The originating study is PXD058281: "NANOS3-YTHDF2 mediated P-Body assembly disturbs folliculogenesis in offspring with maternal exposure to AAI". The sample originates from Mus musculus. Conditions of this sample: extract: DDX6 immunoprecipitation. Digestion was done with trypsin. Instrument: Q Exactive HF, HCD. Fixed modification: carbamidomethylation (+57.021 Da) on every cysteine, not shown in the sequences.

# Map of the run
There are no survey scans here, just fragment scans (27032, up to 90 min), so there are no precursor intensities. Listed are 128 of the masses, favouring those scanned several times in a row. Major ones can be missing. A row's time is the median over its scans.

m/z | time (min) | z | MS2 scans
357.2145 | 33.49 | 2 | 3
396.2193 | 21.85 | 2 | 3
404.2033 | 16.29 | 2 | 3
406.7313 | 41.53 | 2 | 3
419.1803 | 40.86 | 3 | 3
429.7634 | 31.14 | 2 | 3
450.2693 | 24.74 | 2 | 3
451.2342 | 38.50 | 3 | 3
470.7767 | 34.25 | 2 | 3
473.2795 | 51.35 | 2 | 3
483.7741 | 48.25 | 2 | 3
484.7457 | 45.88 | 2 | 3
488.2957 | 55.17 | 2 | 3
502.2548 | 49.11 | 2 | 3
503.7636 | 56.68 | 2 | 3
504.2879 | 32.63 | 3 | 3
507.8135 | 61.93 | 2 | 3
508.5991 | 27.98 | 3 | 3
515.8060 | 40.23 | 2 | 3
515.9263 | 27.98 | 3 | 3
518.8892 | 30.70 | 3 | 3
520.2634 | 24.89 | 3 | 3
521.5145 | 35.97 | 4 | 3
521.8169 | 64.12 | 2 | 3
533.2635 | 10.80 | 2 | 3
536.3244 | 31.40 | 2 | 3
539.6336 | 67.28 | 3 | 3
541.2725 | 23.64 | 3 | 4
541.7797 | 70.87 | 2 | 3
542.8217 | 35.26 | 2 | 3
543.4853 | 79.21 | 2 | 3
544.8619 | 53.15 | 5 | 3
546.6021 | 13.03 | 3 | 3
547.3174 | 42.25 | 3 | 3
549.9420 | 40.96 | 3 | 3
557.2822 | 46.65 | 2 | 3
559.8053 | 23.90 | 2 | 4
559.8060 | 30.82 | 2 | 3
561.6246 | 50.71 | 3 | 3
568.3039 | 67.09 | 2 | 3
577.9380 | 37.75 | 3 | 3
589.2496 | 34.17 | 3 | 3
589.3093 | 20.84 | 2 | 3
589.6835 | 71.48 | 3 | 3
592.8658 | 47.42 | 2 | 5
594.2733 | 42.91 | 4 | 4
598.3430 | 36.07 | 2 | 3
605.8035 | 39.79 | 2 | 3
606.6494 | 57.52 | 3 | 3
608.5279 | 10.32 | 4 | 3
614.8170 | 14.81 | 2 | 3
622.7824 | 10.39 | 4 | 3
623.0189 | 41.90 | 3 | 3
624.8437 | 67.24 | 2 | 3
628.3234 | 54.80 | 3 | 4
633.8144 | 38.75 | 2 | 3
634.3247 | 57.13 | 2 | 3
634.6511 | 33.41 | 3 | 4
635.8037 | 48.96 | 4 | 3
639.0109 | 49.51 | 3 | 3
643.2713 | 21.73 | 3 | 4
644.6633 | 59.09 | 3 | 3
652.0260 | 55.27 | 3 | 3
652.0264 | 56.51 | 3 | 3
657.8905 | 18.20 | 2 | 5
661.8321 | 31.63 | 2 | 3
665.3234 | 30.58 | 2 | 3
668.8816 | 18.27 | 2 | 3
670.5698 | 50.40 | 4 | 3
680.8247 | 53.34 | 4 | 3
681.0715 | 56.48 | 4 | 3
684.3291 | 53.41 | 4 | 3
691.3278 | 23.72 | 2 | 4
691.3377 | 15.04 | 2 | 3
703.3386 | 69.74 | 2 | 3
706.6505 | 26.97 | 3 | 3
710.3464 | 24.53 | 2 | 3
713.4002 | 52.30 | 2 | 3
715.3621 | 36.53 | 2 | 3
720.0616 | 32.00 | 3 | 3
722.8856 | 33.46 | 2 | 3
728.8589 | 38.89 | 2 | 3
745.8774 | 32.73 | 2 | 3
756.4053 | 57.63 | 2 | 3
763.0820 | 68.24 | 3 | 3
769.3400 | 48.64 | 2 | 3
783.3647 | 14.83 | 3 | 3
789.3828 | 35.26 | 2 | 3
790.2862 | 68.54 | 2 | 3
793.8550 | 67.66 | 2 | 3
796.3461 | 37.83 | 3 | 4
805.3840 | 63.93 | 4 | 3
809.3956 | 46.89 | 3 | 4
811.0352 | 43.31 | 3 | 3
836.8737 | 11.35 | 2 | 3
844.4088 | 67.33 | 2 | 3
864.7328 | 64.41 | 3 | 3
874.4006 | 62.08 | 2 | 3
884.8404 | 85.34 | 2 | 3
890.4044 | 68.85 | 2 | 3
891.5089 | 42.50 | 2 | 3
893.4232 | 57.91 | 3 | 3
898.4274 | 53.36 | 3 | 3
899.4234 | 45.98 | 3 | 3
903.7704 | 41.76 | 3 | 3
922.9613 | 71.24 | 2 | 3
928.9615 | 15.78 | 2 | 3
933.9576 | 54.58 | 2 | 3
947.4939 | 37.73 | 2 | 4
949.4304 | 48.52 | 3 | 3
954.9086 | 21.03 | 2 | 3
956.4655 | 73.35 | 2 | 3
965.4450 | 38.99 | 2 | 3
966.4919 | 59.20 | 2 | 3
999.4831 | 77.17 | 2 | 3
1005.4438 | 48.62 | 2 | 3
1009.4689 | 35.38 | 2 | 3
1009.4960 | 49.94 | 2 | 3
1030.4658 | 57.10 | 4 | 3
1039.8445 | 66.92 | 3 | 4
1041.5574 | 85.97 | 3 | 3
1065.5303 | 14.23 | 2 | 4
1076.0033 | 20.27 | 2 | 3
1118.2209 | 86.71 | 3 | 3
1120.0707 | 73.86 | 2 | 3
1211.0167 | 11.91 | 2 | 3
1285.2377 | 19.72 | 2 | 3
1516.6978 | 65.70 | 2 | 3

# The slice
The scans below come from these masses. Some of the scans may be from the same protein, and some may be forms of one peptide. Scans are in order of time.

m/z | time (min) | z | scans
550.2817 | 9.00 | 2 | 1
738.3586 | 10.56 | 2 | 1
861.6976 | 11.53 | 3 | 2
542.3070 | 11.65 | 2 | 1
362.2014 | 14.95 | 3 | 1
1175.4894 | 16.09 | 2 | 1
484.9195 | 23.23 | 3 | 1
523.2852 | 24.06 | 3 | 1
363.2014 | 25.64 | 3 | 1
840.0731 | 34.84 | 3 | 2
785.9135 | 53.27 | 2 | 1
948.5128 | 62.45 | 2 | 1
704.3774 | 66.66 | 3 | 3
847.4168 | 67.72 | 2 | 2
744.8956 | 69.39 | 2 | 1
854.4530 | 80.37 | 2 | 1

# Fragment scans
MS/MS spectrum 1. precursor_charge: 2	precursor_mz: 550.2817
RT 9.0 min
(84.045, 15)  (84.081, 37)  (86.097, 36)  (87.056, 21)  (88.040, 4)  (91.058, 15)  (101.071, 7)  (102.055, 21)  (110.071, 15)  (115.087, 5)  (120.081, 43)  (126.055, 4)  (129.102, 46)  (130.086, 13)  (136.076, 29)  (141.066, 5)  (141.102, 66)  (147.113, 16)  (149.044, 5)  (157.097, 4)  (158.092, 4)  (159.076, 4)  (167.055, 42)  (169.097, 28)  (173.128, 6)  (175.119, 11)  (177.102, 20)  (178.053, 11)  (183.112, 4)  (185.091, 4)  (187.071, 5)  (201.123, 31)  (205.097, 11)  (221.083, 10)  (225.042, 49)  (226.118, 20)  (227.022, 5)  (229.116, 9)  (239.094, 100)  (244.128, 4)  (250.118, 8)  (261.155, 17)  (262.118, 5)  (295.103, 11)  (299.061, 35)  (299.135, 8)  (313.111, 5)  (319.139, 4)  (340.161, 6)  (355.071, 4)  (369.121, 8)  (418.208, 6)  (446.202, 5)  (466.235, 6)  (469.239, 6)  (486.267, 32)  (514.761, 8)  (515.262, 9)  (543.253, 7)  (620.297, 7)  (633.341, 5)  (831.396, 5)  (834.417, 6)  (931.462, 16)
Assigned peaks:
- 84.045: Imm-Q-NH3
- 84.081: Imm-K-NH3
- 87.056: Imm-N
- 101.071: Imm-Q
- 120.081: Imm-F
- 129.102: y1-H2O
- 130.086: y1-NH3
- 141.102: a2
- 147.113: y1
- 169.097: b2
- 244.128: y2-NH3
- 261.155: y2
- 299.135: PSN internal
- 340.161: PQN internal
- 446.202: PSNF internal
- 466.235: y8++
- 469.239: y4-NH3
- 486.267: y4
- 514.761: y9++
- 515.262: y9++ 13C
- 543.253: PPSNF internal
- 633.341: y5
- 834.417: y7
- 931.462: y8
Interpretation: APPSNFPQNK
Probability correct: 99%
Not ruled out: none close

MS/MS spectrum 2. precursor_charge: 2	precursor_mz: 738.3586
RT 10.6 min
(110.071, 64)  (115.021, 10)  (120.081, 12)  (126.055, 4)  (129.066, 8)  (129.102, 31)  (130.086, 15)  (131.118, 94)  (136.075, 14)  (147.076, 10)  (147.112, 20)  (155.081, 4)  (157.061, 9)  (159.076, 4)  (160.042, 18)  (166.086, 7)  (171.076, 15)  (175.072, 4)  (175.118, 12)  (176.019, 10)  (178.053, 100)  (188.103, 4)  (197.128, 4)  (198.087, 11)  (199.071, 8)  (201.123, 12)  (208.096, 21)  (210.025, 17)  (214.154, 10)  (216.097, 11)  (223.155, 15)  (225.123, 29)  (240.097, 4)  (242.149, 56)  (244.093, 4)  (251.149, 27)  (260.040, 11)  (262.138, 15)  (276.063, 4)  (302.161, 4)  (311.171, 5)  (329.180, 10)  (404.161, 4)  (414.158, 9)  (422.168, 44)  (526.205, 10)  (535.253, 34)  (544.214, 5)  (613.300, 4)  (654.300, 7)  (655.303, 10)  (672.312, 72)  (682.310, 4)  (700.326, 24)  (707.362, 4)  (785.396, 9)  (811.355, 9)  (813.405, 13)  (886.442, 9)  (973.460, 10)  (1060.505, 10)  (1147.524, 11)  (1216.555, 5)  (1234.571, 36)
Assigned peaks:
- 110.071: Imm-H
- 129.102: y1-H2O
- 130.086: y1-NH3
- 147.076: SS-CO internal
- 147.112: y1
- 157.061: SS-H2O internal
- 175.072: SS internal
- 188.103: QS-CO internal
- 198.087: QS-H2O internal
- 214.154: a2
- 216.097: QS internal
- 223.155: IH-CO internal
- 225.123: b2-NH3
- 242.149: b2
- 251.149: IH internal
- 262.138: y2
- 276.063: CD internal
- 311.171: b3-H2O
- 329.180: b3
- 404.161: y3-H2O
- 422.168: y3
- 526.205: HLCD internal
- 535.253: y4
- 654.300: y5-H2O
- 672.312: y5
- 785.396: y6
- 886.442: y7
- 1060.505: y9
- 1216.555: y11-H2O
- 1234.571: y11
Interpretation: IQSSSSTIHLCDK
Probability correct: 99%
Not ruled out: none close

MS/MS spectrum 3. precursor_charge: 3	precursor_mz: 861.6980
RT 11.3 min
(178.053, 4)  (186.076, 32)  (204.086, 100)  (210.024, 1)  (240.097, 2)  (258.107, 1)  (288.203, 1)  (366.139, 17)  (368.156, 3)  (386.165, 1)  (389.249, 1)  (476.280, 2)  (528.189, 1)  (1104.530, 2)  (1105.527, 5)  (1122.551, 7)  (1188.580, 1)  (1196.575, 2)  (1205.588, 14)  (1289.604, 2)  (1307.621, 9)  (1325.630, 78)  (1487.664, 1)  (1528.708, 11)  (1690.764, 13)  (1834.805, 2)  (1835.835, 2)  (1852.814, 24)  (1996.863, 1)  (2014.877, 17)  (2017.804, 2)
Assigned peaks:
- 186.076: HexNAc-H2O
- 204.086: HexNAc
- 240.097: b2-H2O
- 258.107: b2
- 288.203: y2
- 366.139: HexHexNAc
- 368.156: b3-H2O
- 386.165: b3
- 389.249: y3
- 476.280: y4
- 528.189: Hex2HexNAc
- 1122.551: Y0
- 1325.630: Y1
- 1528.708: Y2
- 1690.764: Y3
- 1852.814: Y4
- 2014.877: Y5
Interpretation: EQQFN(+1460.53)STIR
Probability correct: 90%
Not ruled out: none close

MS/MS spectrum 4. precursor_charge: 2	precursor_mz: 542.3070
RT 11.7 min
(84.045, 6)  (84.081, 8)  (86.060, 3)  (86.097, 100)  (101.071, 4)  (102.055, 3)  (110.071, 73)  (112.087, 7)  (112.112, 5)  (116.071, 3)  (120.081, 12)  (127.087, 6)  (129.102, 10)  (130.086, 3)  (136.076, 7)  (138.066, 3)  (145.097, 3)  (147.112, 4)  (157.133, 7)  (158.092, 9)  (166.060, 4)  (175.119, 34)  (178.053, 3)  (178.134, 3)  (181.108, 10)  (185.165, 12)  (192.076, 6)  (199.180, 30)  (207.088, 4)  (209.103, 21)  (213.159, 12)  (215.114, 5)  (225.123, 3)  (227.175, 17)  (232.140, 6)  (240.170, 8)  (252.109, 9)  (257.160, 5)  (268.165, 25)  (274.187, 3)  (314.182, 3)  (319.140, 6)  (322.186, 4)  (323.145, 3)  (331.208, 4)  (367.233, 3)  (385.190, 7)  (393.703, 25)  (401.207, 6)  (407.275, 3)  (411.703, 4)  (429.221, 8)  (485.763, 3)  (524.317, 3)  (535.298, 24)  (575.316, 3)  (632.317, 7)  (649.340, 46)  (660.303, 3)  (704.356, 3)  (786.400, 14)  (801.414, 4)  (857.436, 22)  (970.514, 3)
Assigned peaks:
- 86.097: Imm-L/I
- 110.071: Imm-H
- 112.087: Imm-R-NH3
- 120.081: Imm-F
- 158.092: y1-NH3
- 175.119: y1
- 181.108: AH-CO internal
- 199.180: a2
- 209.103: AH internal
- 215.114: y2-NH3
- 227.175: b2
- 232.140: y2
- 252.109: HN internal
- 314.182: y3-NH3
- 319.140: NGF internal
- 322.186: LAH internal
- 323.145: AHN internal
- 331.208: y3
- 385.190: y7-NH3++
- 393.703: y7++
- 429.221: y8++
- 485.763: y9++
- 535.298: y5
- 632.317: y6-NH3
- 649.340: y6
- 786.400: y7
- 857.436: y8
- 970.514: y9
Interpretation: ILAHNGFVGR
Probability correct: 99%
Not ruled out: none close

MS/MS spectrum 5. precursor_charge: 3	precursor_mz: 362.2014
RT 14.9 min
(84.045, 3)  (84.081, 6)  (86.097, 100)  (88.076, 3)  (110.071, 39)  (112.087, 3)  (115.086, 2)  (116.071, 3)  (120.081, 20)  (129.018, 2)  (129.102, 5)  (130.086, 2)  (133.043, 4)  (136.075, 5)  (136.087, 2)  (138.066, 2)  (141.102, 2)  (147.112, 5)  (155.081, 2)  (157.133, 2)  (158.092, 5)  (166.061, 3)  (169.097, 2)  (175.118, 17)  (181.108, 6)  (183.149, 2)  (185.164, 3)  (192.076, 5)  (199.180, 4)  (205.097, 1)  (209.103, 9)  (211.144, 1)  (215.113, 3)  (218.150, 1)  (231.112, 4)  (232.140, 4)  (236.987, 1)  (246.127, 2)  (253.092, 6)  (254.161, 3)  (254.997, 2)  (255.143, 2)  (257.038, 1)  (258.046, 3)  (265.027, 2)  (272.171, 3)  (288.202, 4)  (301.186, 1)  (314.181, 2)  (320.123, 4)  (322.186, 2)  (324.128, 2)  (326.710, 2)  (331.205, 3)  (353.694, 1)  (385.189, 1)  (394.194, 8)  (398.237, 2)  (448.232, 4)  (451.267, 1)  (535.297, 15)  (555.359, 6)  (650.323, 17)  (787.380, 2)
Against scan 4, this peptide measures about 0.98 Da heavier. Shared peaks include that scan's y1, y2, y3 and y5. Moved by the same mass, divided by the ion's charge: scan 4's y6 to 650.323, y7 to 787.380, y7++ to 394.194.
Assigned peaks:
- 86.097: Imm-L/I
- 110.071: Imm-H
- 112.087: Imm-R-NH3
- 120.081: Imm-F
- 158.092: y1-NH3
- 175.118: y1
- 181.108: AH-CO internal
- 199.180: a2
- 205.097: GF internal
- 209.103: AH internal
- 215.113: y2-NH3
- 232.140: y2
- 253.092: HN(+0.98) internal
- 314.181: y3-NH3
- 320.123: N(+0.98)GF internal
- 322.186: LAH internal
- 324.128: AHN(+0.98) internal
- 331.205: y3
- 394.194: y7++
- 535.297: y5
- 650.323: y6
- 787.380: y7
Interpretation: ILAHN(+0.98)GFVGR
Probability correct: 99%
Not ruled out: none close

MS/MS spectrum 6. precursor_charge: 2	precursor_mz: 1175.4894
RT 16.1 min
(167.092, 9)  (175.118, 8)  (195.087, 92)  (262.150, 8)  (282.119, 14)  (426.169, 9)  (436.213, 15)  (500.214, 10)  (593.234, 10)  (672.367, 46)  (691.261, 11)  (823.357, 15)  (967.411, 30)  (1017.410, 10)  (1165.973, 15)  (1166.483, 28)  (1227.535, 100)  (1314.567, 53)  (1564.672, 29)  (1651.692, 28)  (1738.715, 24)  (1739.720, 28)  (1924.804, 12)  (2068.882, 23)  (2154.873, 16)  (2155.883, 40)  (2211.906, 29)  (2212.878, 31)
Assigned peaks:
- 167.092: a2
- 175.118: y1
- 195.087: b2
- 262.150: y2
- 282.119: b3
- 426.169: b5
- 436.213: y4
- 593.234: b7-H2O
- 823.357: y8
- 967.411: y10
- 1017.410: b11-H2O
- 1165.973: prec-H2O++
- 1166.483: prec-NH3++
- 1227.535: y12
- 1314.567: y13
- 1564.672: y15
- 1651.692: y16
- 1738.715: y17
- 1739.720: y17 13C
- 2154.873: y22
- 2155.883: y22 13C
- 2211.906: y23
Interpretation: HGSGSGQSSSYSPYGSGSGWSSSR picked at isotope +1
Probability correct: 90%
Not ruled out: none close

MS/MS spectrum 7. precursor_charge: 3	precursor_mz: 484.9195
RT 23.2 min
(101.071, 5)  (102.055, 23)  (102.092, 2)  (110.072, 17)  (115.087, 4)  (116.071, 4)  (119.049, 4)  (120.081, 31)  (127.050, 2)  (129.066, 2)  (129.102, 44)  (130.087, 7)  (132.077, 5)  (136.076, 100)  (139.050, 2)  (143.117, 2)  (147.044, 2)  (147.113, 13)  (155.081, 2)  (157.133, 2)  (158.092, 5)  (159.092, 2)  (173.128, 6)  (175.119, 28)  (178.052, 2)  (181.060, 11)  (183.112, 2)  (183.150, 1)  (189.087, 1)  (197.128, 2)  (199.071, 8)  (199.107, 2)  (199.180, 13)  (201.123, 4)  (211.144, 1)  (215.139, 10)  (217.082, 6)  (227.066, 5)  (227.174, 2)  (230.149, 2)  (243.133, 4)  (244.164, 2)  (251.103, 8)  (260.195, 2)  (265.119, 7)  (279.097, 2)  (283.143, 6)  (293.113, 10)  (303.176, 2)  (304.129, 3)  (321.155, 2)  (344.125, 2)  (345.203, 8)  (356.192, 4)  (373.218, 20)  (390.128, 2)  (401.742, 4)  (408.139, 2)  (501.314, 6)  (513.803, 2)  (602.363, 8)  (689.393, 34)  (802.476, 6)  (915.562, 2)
Assigned peaks:
- 102.055: a1
- 136.076: Imm-Y
- 158.092: y1-NH3
- 173.128: IS-CO internal
- 175.119: y1
- 183.112: IS-H2O internal
- 189.087: ST internal
- 199.107: PT internal
- 199.180: LI-CO internal
- 201.123: IS internal
- 215.139: EL-CO internal
- 217.082: a2
- 227.066: b2-H2O
- 227.174: LI internal
- 230.149: TK internal
- 243.133: EL internal
- 251.103: DY-CO internal
- 265.119: YE-CO internal
- 279.097: DY internal
- 293.113: YE internal
- 345.203: y6++
- 356.192: y3-NH3
- 373.218: y3
- 390.128: b3-H2O
- 401.742: y7++
- 408.139: b3
- 501.314: y4
- 513.803: y9-H2O++
- 602.363: y5
- 689.393: y6
- 802.476: y7
- 915.562: y8
Interpretation: EDYELISTKPTR picked at isotope +1
Probability correct: 99%
Not ruled out: none close

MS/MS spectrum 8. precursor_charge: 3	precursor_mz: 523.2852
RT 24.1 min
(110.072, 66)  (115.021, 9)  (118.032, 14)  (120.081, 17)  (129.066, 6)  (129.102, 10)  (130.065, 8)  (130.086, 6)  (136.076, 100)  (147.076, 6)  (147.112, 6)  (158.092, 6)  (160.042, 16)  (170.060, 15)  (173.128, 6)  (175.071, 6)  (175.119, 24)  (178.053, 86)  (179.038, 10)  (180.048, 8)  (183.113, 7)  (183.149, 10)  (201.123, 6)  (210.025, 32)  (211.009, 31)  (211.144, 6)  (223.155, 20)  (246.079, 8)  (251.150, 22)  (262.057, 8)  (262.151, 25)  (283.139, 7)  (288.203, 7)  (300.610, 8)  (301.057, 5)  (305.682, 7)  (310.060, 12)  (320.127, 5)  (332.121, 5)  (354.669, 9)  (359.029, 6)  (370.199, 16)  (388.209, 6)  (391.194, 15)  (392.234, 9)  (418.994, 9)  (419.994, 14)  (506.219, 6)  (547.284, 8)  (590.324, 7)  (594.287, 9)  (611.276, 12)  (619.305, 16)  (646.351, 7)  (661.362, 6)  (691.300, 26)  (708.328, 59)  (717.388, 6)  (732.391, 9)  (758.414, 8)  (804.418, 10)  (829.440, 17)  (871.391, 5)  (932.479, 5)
Assigned peaks:
- 110.072: Imm-H
- 158.092: y1-NH3
- 175.119: y1
- 223.155: a2
- 251.150: b2
- 370.199: b6++
- 388.209: b3
- 391.194: y3
- 506.219: y4
- 619.305: y5
- 732.391: y6
- 829.440: y7
Interpretation: HLHIHTPLLDSER
Probability correct: 99%
Not ruled out: none close

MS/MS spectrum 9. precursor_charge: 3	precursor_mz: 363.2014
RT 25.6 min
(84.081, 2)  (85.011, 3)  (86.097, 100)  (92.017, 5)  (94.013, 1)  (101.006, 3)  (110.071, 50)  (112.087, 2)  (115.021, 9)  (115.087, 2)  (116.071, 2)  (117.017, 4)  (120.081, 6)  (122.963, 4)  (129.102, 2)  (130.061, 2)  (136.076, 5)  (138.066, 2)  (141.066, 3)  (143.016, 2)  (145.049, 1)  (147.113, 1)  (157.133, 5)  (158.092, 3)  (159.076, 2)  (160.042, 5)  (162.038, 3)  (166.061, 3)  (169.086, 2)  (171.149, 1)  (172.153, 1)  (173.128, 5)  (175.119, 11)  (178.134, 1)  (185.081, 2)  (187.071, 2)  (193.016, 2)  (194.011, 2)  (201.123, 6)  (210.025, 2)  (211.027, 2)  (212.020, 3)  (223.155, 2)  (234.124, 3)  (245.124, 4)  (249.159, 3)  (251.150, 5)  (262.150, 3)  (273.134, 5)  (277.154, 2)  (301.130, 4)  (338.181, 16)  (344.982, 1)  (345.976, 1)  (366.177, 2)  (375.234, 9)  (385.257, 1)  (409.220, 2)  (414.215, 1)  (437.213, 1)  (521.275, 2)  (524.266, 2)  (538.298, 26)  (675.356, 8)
Assigned peaks:
- 86.097: Imm-L/I
- 110.071: Imm-H
- 112.087: Imm-R-NH3
- 136.076: Imm-Y
- 157.133: a2
- 158.092: y1-NH3
- 159.076: AD-CO internal
- 173.128: LS-CO internal
- 175.119: y1
- 187.071: AD internal
- 201.123: LS internal
- 223.155: LH-CO internal
- 245.124: y2-NH3
- 249.159: YL-CO internal
- 251.150: LH internal
- 262.150: y2
- 273.134: HY-CO internal
- 277.154: YL internal
- 301.130: HY internal
- 338.181: y5++
- 366.177: DLH internal
- 375.234: y3
- 414.215: LHY internal
- 437.213: ADLH internal
- 521.275: y4-NH3
- 538.298: y4
- 675.356: y5
Interpretation: LADLHYLSR
Probability correct: 99%
Not ruled out: none close

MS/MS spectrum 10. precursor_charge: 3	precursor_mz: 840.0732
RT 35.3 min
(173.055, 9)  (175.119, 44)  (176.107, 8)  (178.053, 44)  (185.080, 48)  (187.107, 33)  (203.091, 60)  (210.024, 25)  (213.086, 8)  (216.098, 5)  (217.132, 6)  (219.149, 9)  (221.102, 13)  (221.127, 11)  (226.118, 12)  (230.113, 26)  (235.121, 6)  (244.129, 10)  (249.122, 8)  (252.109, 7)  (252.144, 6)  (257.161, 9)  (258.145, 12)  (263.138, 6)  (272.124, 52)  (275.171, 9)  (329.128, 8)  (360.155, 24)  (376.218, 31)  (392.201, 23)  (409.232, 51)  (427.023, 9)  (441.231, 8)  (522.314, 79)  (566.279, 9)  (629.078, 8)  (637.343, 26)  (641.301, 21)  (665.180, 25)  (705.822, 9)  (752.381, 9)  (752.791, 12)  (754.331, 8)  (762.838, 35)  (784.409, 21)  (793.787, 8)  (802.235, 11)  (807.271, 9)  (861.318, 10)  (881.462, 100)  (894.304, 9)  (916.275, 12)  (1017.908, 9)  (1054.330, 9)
Assigned peaks:
- 175.119: y1
- 187.107: b2
- 213.086: PD internal
- 216.098: SQ internal
- 235.121: PH internal
- 360.155: PFD internal
- 392.201: y3-NH3
- 409.232: y3
- 441.231: y7++
- 522.314: y4
- 637.343: y5
- 641.301: b12++
- 705.822: b13++
- 752.381: b7
- 754.331: b14-NH3++
- 762.838: b14++
- 784.409: y6
- 881.462: y7
Interpretation: SVSQGHRPDTSEENLPFDIPHR
Probability correct: 99%
Not ruled out: none close

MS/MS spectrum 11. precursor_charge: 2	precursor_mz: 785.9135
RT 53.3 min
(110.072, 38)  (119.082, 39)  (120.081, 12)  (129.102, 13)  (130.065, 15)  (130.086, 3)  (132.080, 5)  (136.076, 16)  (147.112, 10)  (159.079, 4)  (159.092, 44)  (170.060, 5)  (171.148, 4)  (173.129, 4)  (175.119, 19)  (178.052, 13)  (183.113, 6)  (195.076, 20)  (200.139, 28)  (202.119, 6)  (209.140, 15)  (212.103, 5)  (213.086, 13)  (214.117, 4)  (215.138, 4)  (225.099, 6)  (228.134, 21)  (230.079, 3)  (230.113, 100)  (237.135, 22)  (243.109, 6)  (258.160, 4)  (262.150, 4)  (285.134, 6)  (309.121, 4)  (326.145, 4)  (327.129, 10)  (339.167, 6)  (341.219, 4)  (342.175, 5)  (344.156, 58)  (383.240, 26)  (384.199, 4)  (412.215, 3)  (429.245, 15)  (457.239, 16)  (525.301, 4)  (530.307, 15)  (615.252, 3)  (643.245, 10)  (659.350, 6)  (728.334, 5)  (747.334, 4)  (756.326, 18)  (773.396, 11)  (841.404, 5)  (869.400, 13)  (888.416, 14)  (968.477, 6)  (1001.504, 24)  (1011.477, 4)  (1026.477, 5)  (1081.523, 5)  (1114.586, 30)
Assigned peaks:
- 110.072: Imm-H
- 120.081: Imm-F
- 129.102: y1-H2O
- 130.086: y1-NH3
- 147.112: y1
- 200.139: NI-CO internal
- 202.119: a2
- 209.140: HV-CO internal
- 212.103: b2-H2O
- 213.086: b2-NH3
- 228.134: NI internal
- 230.079: DN internal
- 230.113: b2
- 237.135: HV internal
- 243.109: QN internal
- 285.134: FH internal
- 326.145: b3-H2O
- 327.129: b3-NH3
- 341.219: NIL internal
- 344.156: b3
- 383.240: y3
- 429.245: a4
- 457.239: b4
- 530.307: y4
- 659.350: y5
- 773.396: y6
- 888.416: y7
- 1001.504: y8
- 1114.586: y9
Interpretation: TQNILLDNEFHVK
Probability correct: 99%
Not ruled out: none close

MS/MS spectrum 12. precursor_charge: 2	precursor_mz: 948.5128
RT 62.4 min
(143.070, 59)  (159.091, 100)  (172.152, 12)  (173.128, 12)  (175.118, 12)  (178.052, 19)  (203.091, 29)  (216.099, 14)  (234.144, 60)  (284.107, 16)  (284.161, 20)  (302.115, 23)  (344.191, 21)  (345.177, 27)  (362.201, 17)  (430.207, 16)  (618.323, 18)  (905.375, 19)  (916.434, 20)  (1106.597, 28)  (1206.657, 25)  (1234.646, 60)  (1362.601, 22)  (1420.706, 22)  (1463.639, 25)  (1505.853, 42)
Assigned peaks:
- 159.091: Imm-W
- 216.099: QS internal
- 234.144: y2
- 344.191: y3-H2O
- 345.177: y3-NH3
- 362.201: y3
- 430.207: b4
- 1106.597: b11
- 1206.657: a12
- 1234.646: b12
- 1420.706: b13
Interpretation: GSERPPIGIAQQWIQSK picked at isotope +1
Probability correct: 90%
Not ruled out: none close

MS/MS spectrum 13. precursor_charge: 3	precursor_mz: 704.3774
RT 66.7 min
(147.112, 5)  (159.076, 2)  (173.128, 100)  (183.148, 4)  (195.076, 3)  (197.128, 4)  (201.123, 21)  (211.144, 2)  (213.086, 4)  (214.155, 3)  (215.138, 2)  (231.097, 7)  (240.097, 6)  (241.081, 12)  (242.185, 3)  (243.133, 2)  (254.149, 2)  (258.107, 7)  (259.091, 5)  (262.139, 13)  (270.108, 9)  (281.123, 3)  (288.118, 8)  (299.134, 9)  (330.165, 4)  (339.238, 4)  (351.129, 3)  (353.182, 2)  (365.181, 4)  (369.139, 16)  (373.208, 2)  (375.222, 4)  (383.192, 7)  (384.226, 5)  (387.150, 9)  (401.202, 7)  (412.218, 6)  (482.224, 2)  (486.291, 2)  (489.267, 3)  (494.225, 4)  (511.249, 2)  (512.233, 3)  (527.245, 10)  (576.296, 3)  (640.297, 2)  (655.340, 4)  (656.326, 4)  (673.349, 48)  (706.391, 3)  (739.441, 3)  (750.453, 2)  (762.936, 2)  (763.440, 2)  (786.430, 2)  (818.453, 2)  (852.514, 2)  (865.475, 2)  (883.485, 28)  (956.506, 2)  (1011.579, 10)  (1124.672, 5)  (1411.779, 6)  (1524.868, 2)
Assigned peaks:
- 147.112: y1
- 159.076: GT internal
- 173.128: a2
- 183.148: PI-CO internal
- 201.123: b2
- 211.144: PI internal
- 213.086: TE-H2O internal
- 215.138: IE-CO internal
- 231.097: TE internal
- 240.097: EQ-H2O internal
- 241.081: EE-H2O internal
- 242.185: IK internal
- 243.133: IE internal
- 258.107: EQ internal
- 259.091: EE internal
- 262.139: y2
- 270.108: GTE-H2O internal
- 281.123: PSN-H2O internal
- 288.118: GTE internal
- 299.134: PSN internal
- 330.165: b3
- 339.238: IKP internal
- 369.139: EEQ-H2O internal
- 375.222: y3
- 387.150: EEQ internal
- 401.202: LGTE internal
- 412.218: IPSN internal
- 489.267: y4
- 527.245: PSNID internal
- 576.296: y5
- 655.340: y6-H2O
- 656.326: y6-NH3
- 673.349: y6
- 706.391: y13++
- 762.936: y14++
- 763.440: y14++ 13C
- 786.430: y7
- 818.453: y15-NH3++
- 865.475: y8-H2O
- 883.485: y8
- 1011.579: y9
- 1124.672: y10
- 1411.779: y13
- 1524.868: y14
Interpretation: SIEEQLGTEIKPIPSNIDK
Probability correct: 99%
Not ruled out: none close

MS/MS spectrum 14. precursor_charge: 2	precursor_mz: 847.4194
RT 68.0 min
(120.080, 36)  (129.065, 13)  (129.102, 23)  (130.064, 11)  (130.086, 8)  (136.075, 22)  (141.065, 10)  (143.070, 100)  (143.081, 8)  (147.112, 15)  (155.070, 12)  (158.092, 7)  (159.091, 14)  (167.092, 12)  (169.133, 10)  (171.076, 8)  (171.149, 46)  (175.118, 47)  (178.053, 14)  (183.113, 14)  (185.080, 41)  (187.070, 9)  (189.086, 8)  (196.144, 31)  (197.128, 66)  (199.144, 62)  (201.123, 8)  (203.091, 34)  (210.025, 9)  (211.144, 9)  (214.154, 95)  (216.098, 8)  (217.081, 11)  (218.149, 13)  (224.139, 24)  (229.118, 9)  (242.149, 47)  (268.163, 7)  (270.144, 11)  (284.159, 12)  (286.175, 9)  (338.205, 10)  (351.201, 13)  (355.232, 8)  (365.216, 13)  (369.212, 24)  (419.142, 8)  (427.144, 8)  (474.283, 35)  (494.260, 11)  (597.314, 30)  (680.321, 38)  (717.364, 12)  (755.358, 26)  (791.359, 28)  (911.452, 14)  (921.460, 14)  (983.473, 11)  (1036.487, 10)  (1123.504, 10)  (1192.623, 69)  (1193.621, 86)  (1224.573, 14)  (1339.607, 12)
Assigned peaks:
- 120.080: Imm-F
- 129.102: y1-H2O
- 130.086: y1-NH3
- 147.112: y1
- 201.123: y2-NH3
- 214.154: a2
- 218.149: y2
- 224.139: b2-H2O
- 242.149: b2
- 338.205: b3-NH3
- 355.232: b3
- 365.216: y3
- 419.142: DTSD internal
- 494.260: y4
- 680.321: y6
- 755.358: b7-H2O
- 791.359: y7-NH3
- 921.460: y8
- 1036.487: y9
- 1224.573: y11
- 1339.607: y12
Interpretation: QLLDTSDIQGEEFAK
Probability correct: 99%
Not ruled out: none close

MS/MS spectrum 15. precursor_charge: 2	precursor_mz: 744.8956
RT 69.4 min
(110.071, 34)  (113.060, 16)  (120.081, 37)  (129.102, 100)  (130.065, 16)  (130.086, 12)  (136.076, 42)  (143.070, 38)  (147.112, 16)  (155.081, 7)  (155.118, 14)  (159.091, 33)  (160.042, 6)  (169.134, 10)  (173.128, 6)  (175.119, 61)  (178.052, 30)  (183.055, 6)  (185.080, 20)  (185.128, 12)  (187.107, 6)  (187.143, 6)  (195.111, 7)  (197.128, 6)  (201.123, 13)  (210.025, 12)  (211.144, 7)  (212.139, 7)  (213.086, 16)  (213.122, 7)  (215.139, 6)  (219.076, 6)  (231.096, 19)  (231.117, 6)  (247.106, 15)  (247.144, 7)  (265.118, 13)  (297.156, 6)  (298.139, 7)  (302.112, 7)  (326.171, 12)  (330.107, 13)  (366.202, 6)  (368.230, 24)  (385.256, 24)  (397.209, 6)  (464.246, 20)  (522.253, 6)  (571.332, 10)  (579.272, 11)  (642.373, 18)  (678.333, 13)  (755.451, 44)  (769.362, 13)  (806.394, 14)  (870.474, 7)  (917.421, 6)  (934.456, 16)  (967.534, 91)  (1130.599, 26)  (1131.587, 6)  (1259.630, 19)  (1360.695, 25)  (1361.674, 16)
Assigned peaks:
- 136.076: Imm-Y
- 159.091: Imm-W
- 175.119: y1
- 212.139: b2-H2O
- 213.122: b2-NH3
- 326.171: PDI internal
- 368.230: y3-NH3
- 385.256: y3
- 397.209: PDIA internal
- 522.253: b4
- 571.332: y4
- 642.373: y5
- 755.451: y6
- 870.474: y7
- 967.534: y8
- 1130.599: y9
- 1259.630: y10
- 1360.695: y11
Interpretation: KTEYPDIAWPLR
Probability correct: 99%
Not ruled out: none close

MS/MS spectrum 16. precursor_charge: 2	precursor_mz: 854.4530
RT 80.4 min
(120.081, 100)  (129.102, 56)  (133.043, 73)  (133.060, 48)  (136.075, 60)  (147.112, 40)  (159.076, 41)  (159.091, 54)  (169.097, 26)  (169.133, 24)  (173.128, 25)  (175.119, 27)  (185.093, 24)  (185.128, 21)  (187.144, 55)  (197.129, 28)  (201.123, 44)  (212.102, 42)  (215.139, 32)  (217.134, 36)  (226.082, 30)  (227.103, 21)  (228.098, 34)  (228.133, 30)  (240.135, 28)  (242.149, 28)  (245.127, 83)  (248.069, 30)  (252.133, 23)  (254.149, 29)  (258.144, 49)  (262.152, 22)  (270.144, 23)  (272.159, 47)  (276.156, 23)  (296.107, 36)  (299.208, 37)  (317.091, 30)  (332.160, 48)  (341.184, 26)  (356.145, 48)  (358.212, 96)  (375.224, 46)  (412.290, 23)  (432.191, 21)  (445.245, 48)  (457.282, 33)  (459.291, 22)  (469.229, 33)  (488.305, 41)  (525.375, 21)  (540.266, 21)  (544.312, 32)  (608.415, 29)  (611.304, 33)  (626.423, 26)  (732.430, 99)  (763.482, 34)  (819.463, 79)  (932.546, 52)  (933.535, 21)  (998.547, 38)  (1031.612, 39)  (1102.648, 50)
Assigned peaks:
- 120.081: Imm-F
- 129.102: y1-H2O
- 133.043: Imm-C(cam)
- 147.112: y1
- 159.076: b2
- 228.098: b3-H2O
- 254.149: SLA-H2O internal
- 258.144: y2-H2O
- 272.159: SLA internal
- 276.156: y2
- 332.160: SPF internal
- 358.212: PFL internal
- 375.224: y3
- 432.191: CSLA internal
- 445.245: ISPF internal
- 457.282: PFLV internal
- 488.305: y4
- 732.430: y6
- 819.463: y7
- 932.546: y8
- 1031.612: y9
- 1102.648: y10
Interpretation: ASSCSLAVISPFLVEK
Probability correct: 99%
Not ruled out: none close

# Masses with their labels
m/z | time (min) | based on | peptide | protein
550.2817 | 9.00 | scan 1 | APPSNFPQNK | Ripk2
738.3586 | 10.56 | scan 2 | IQSSSSTIHLCDK | Ripk2
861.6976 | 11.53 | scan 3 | EQQFN(+1460.53)STIR | -
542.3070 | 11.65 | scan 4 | ILAHNGFVGR | Igf2bp2
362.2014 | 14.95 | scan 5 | ILAHN(+0.98)GFVGR | Igf2bp2
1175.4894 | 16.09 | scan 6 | HGSGSGQSSSYSPYGSGSGWSSSR picked at isotope +1 | HRNR of Homo sapiens, a contaminant
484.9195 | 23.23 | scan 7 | EDYELISTKPTR picked at isotope +1 | Ripk2
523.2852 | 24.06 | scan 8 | HLHIHTPLLDSER | Ripk2
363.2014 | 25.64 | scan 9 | LADLHYLSR | Ripk2
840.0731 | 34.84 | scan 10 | SVSQGHRPDTSEENLPFDIPHR | Ripk2
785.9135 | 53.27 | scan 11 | TQNILLDNEFHVK | Ripk2
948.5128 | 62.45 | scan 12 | GSERPPIGIAQQWIQSK picked at isotope +1 | Ripk2
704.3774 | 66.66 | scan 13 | SIEEQLGTEIKPIPSNIDK | Ddx6
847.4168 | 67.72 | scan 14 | QLLDTSDIQGEEFAK | Ripk2
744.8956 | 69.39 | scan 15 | KTEYPDIAWPLR | Ripk2
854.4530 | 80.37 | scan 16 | ASSCSLAVISPFLVEK | Ripk2

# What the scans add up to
- Scans 1, 2, 7, 8, 9, 10, 11, 12, 14, 15 and 16: 11 peptides of Receptor-interacting serine/threonine-protein kinase 2 (Ripk2, P58801). These scans cover residues 18-26, 48-60, 110-121, 149-161, 241-262, 314-326, 410-442, 471-482, 488-502 and 528-537 of its 539 residues.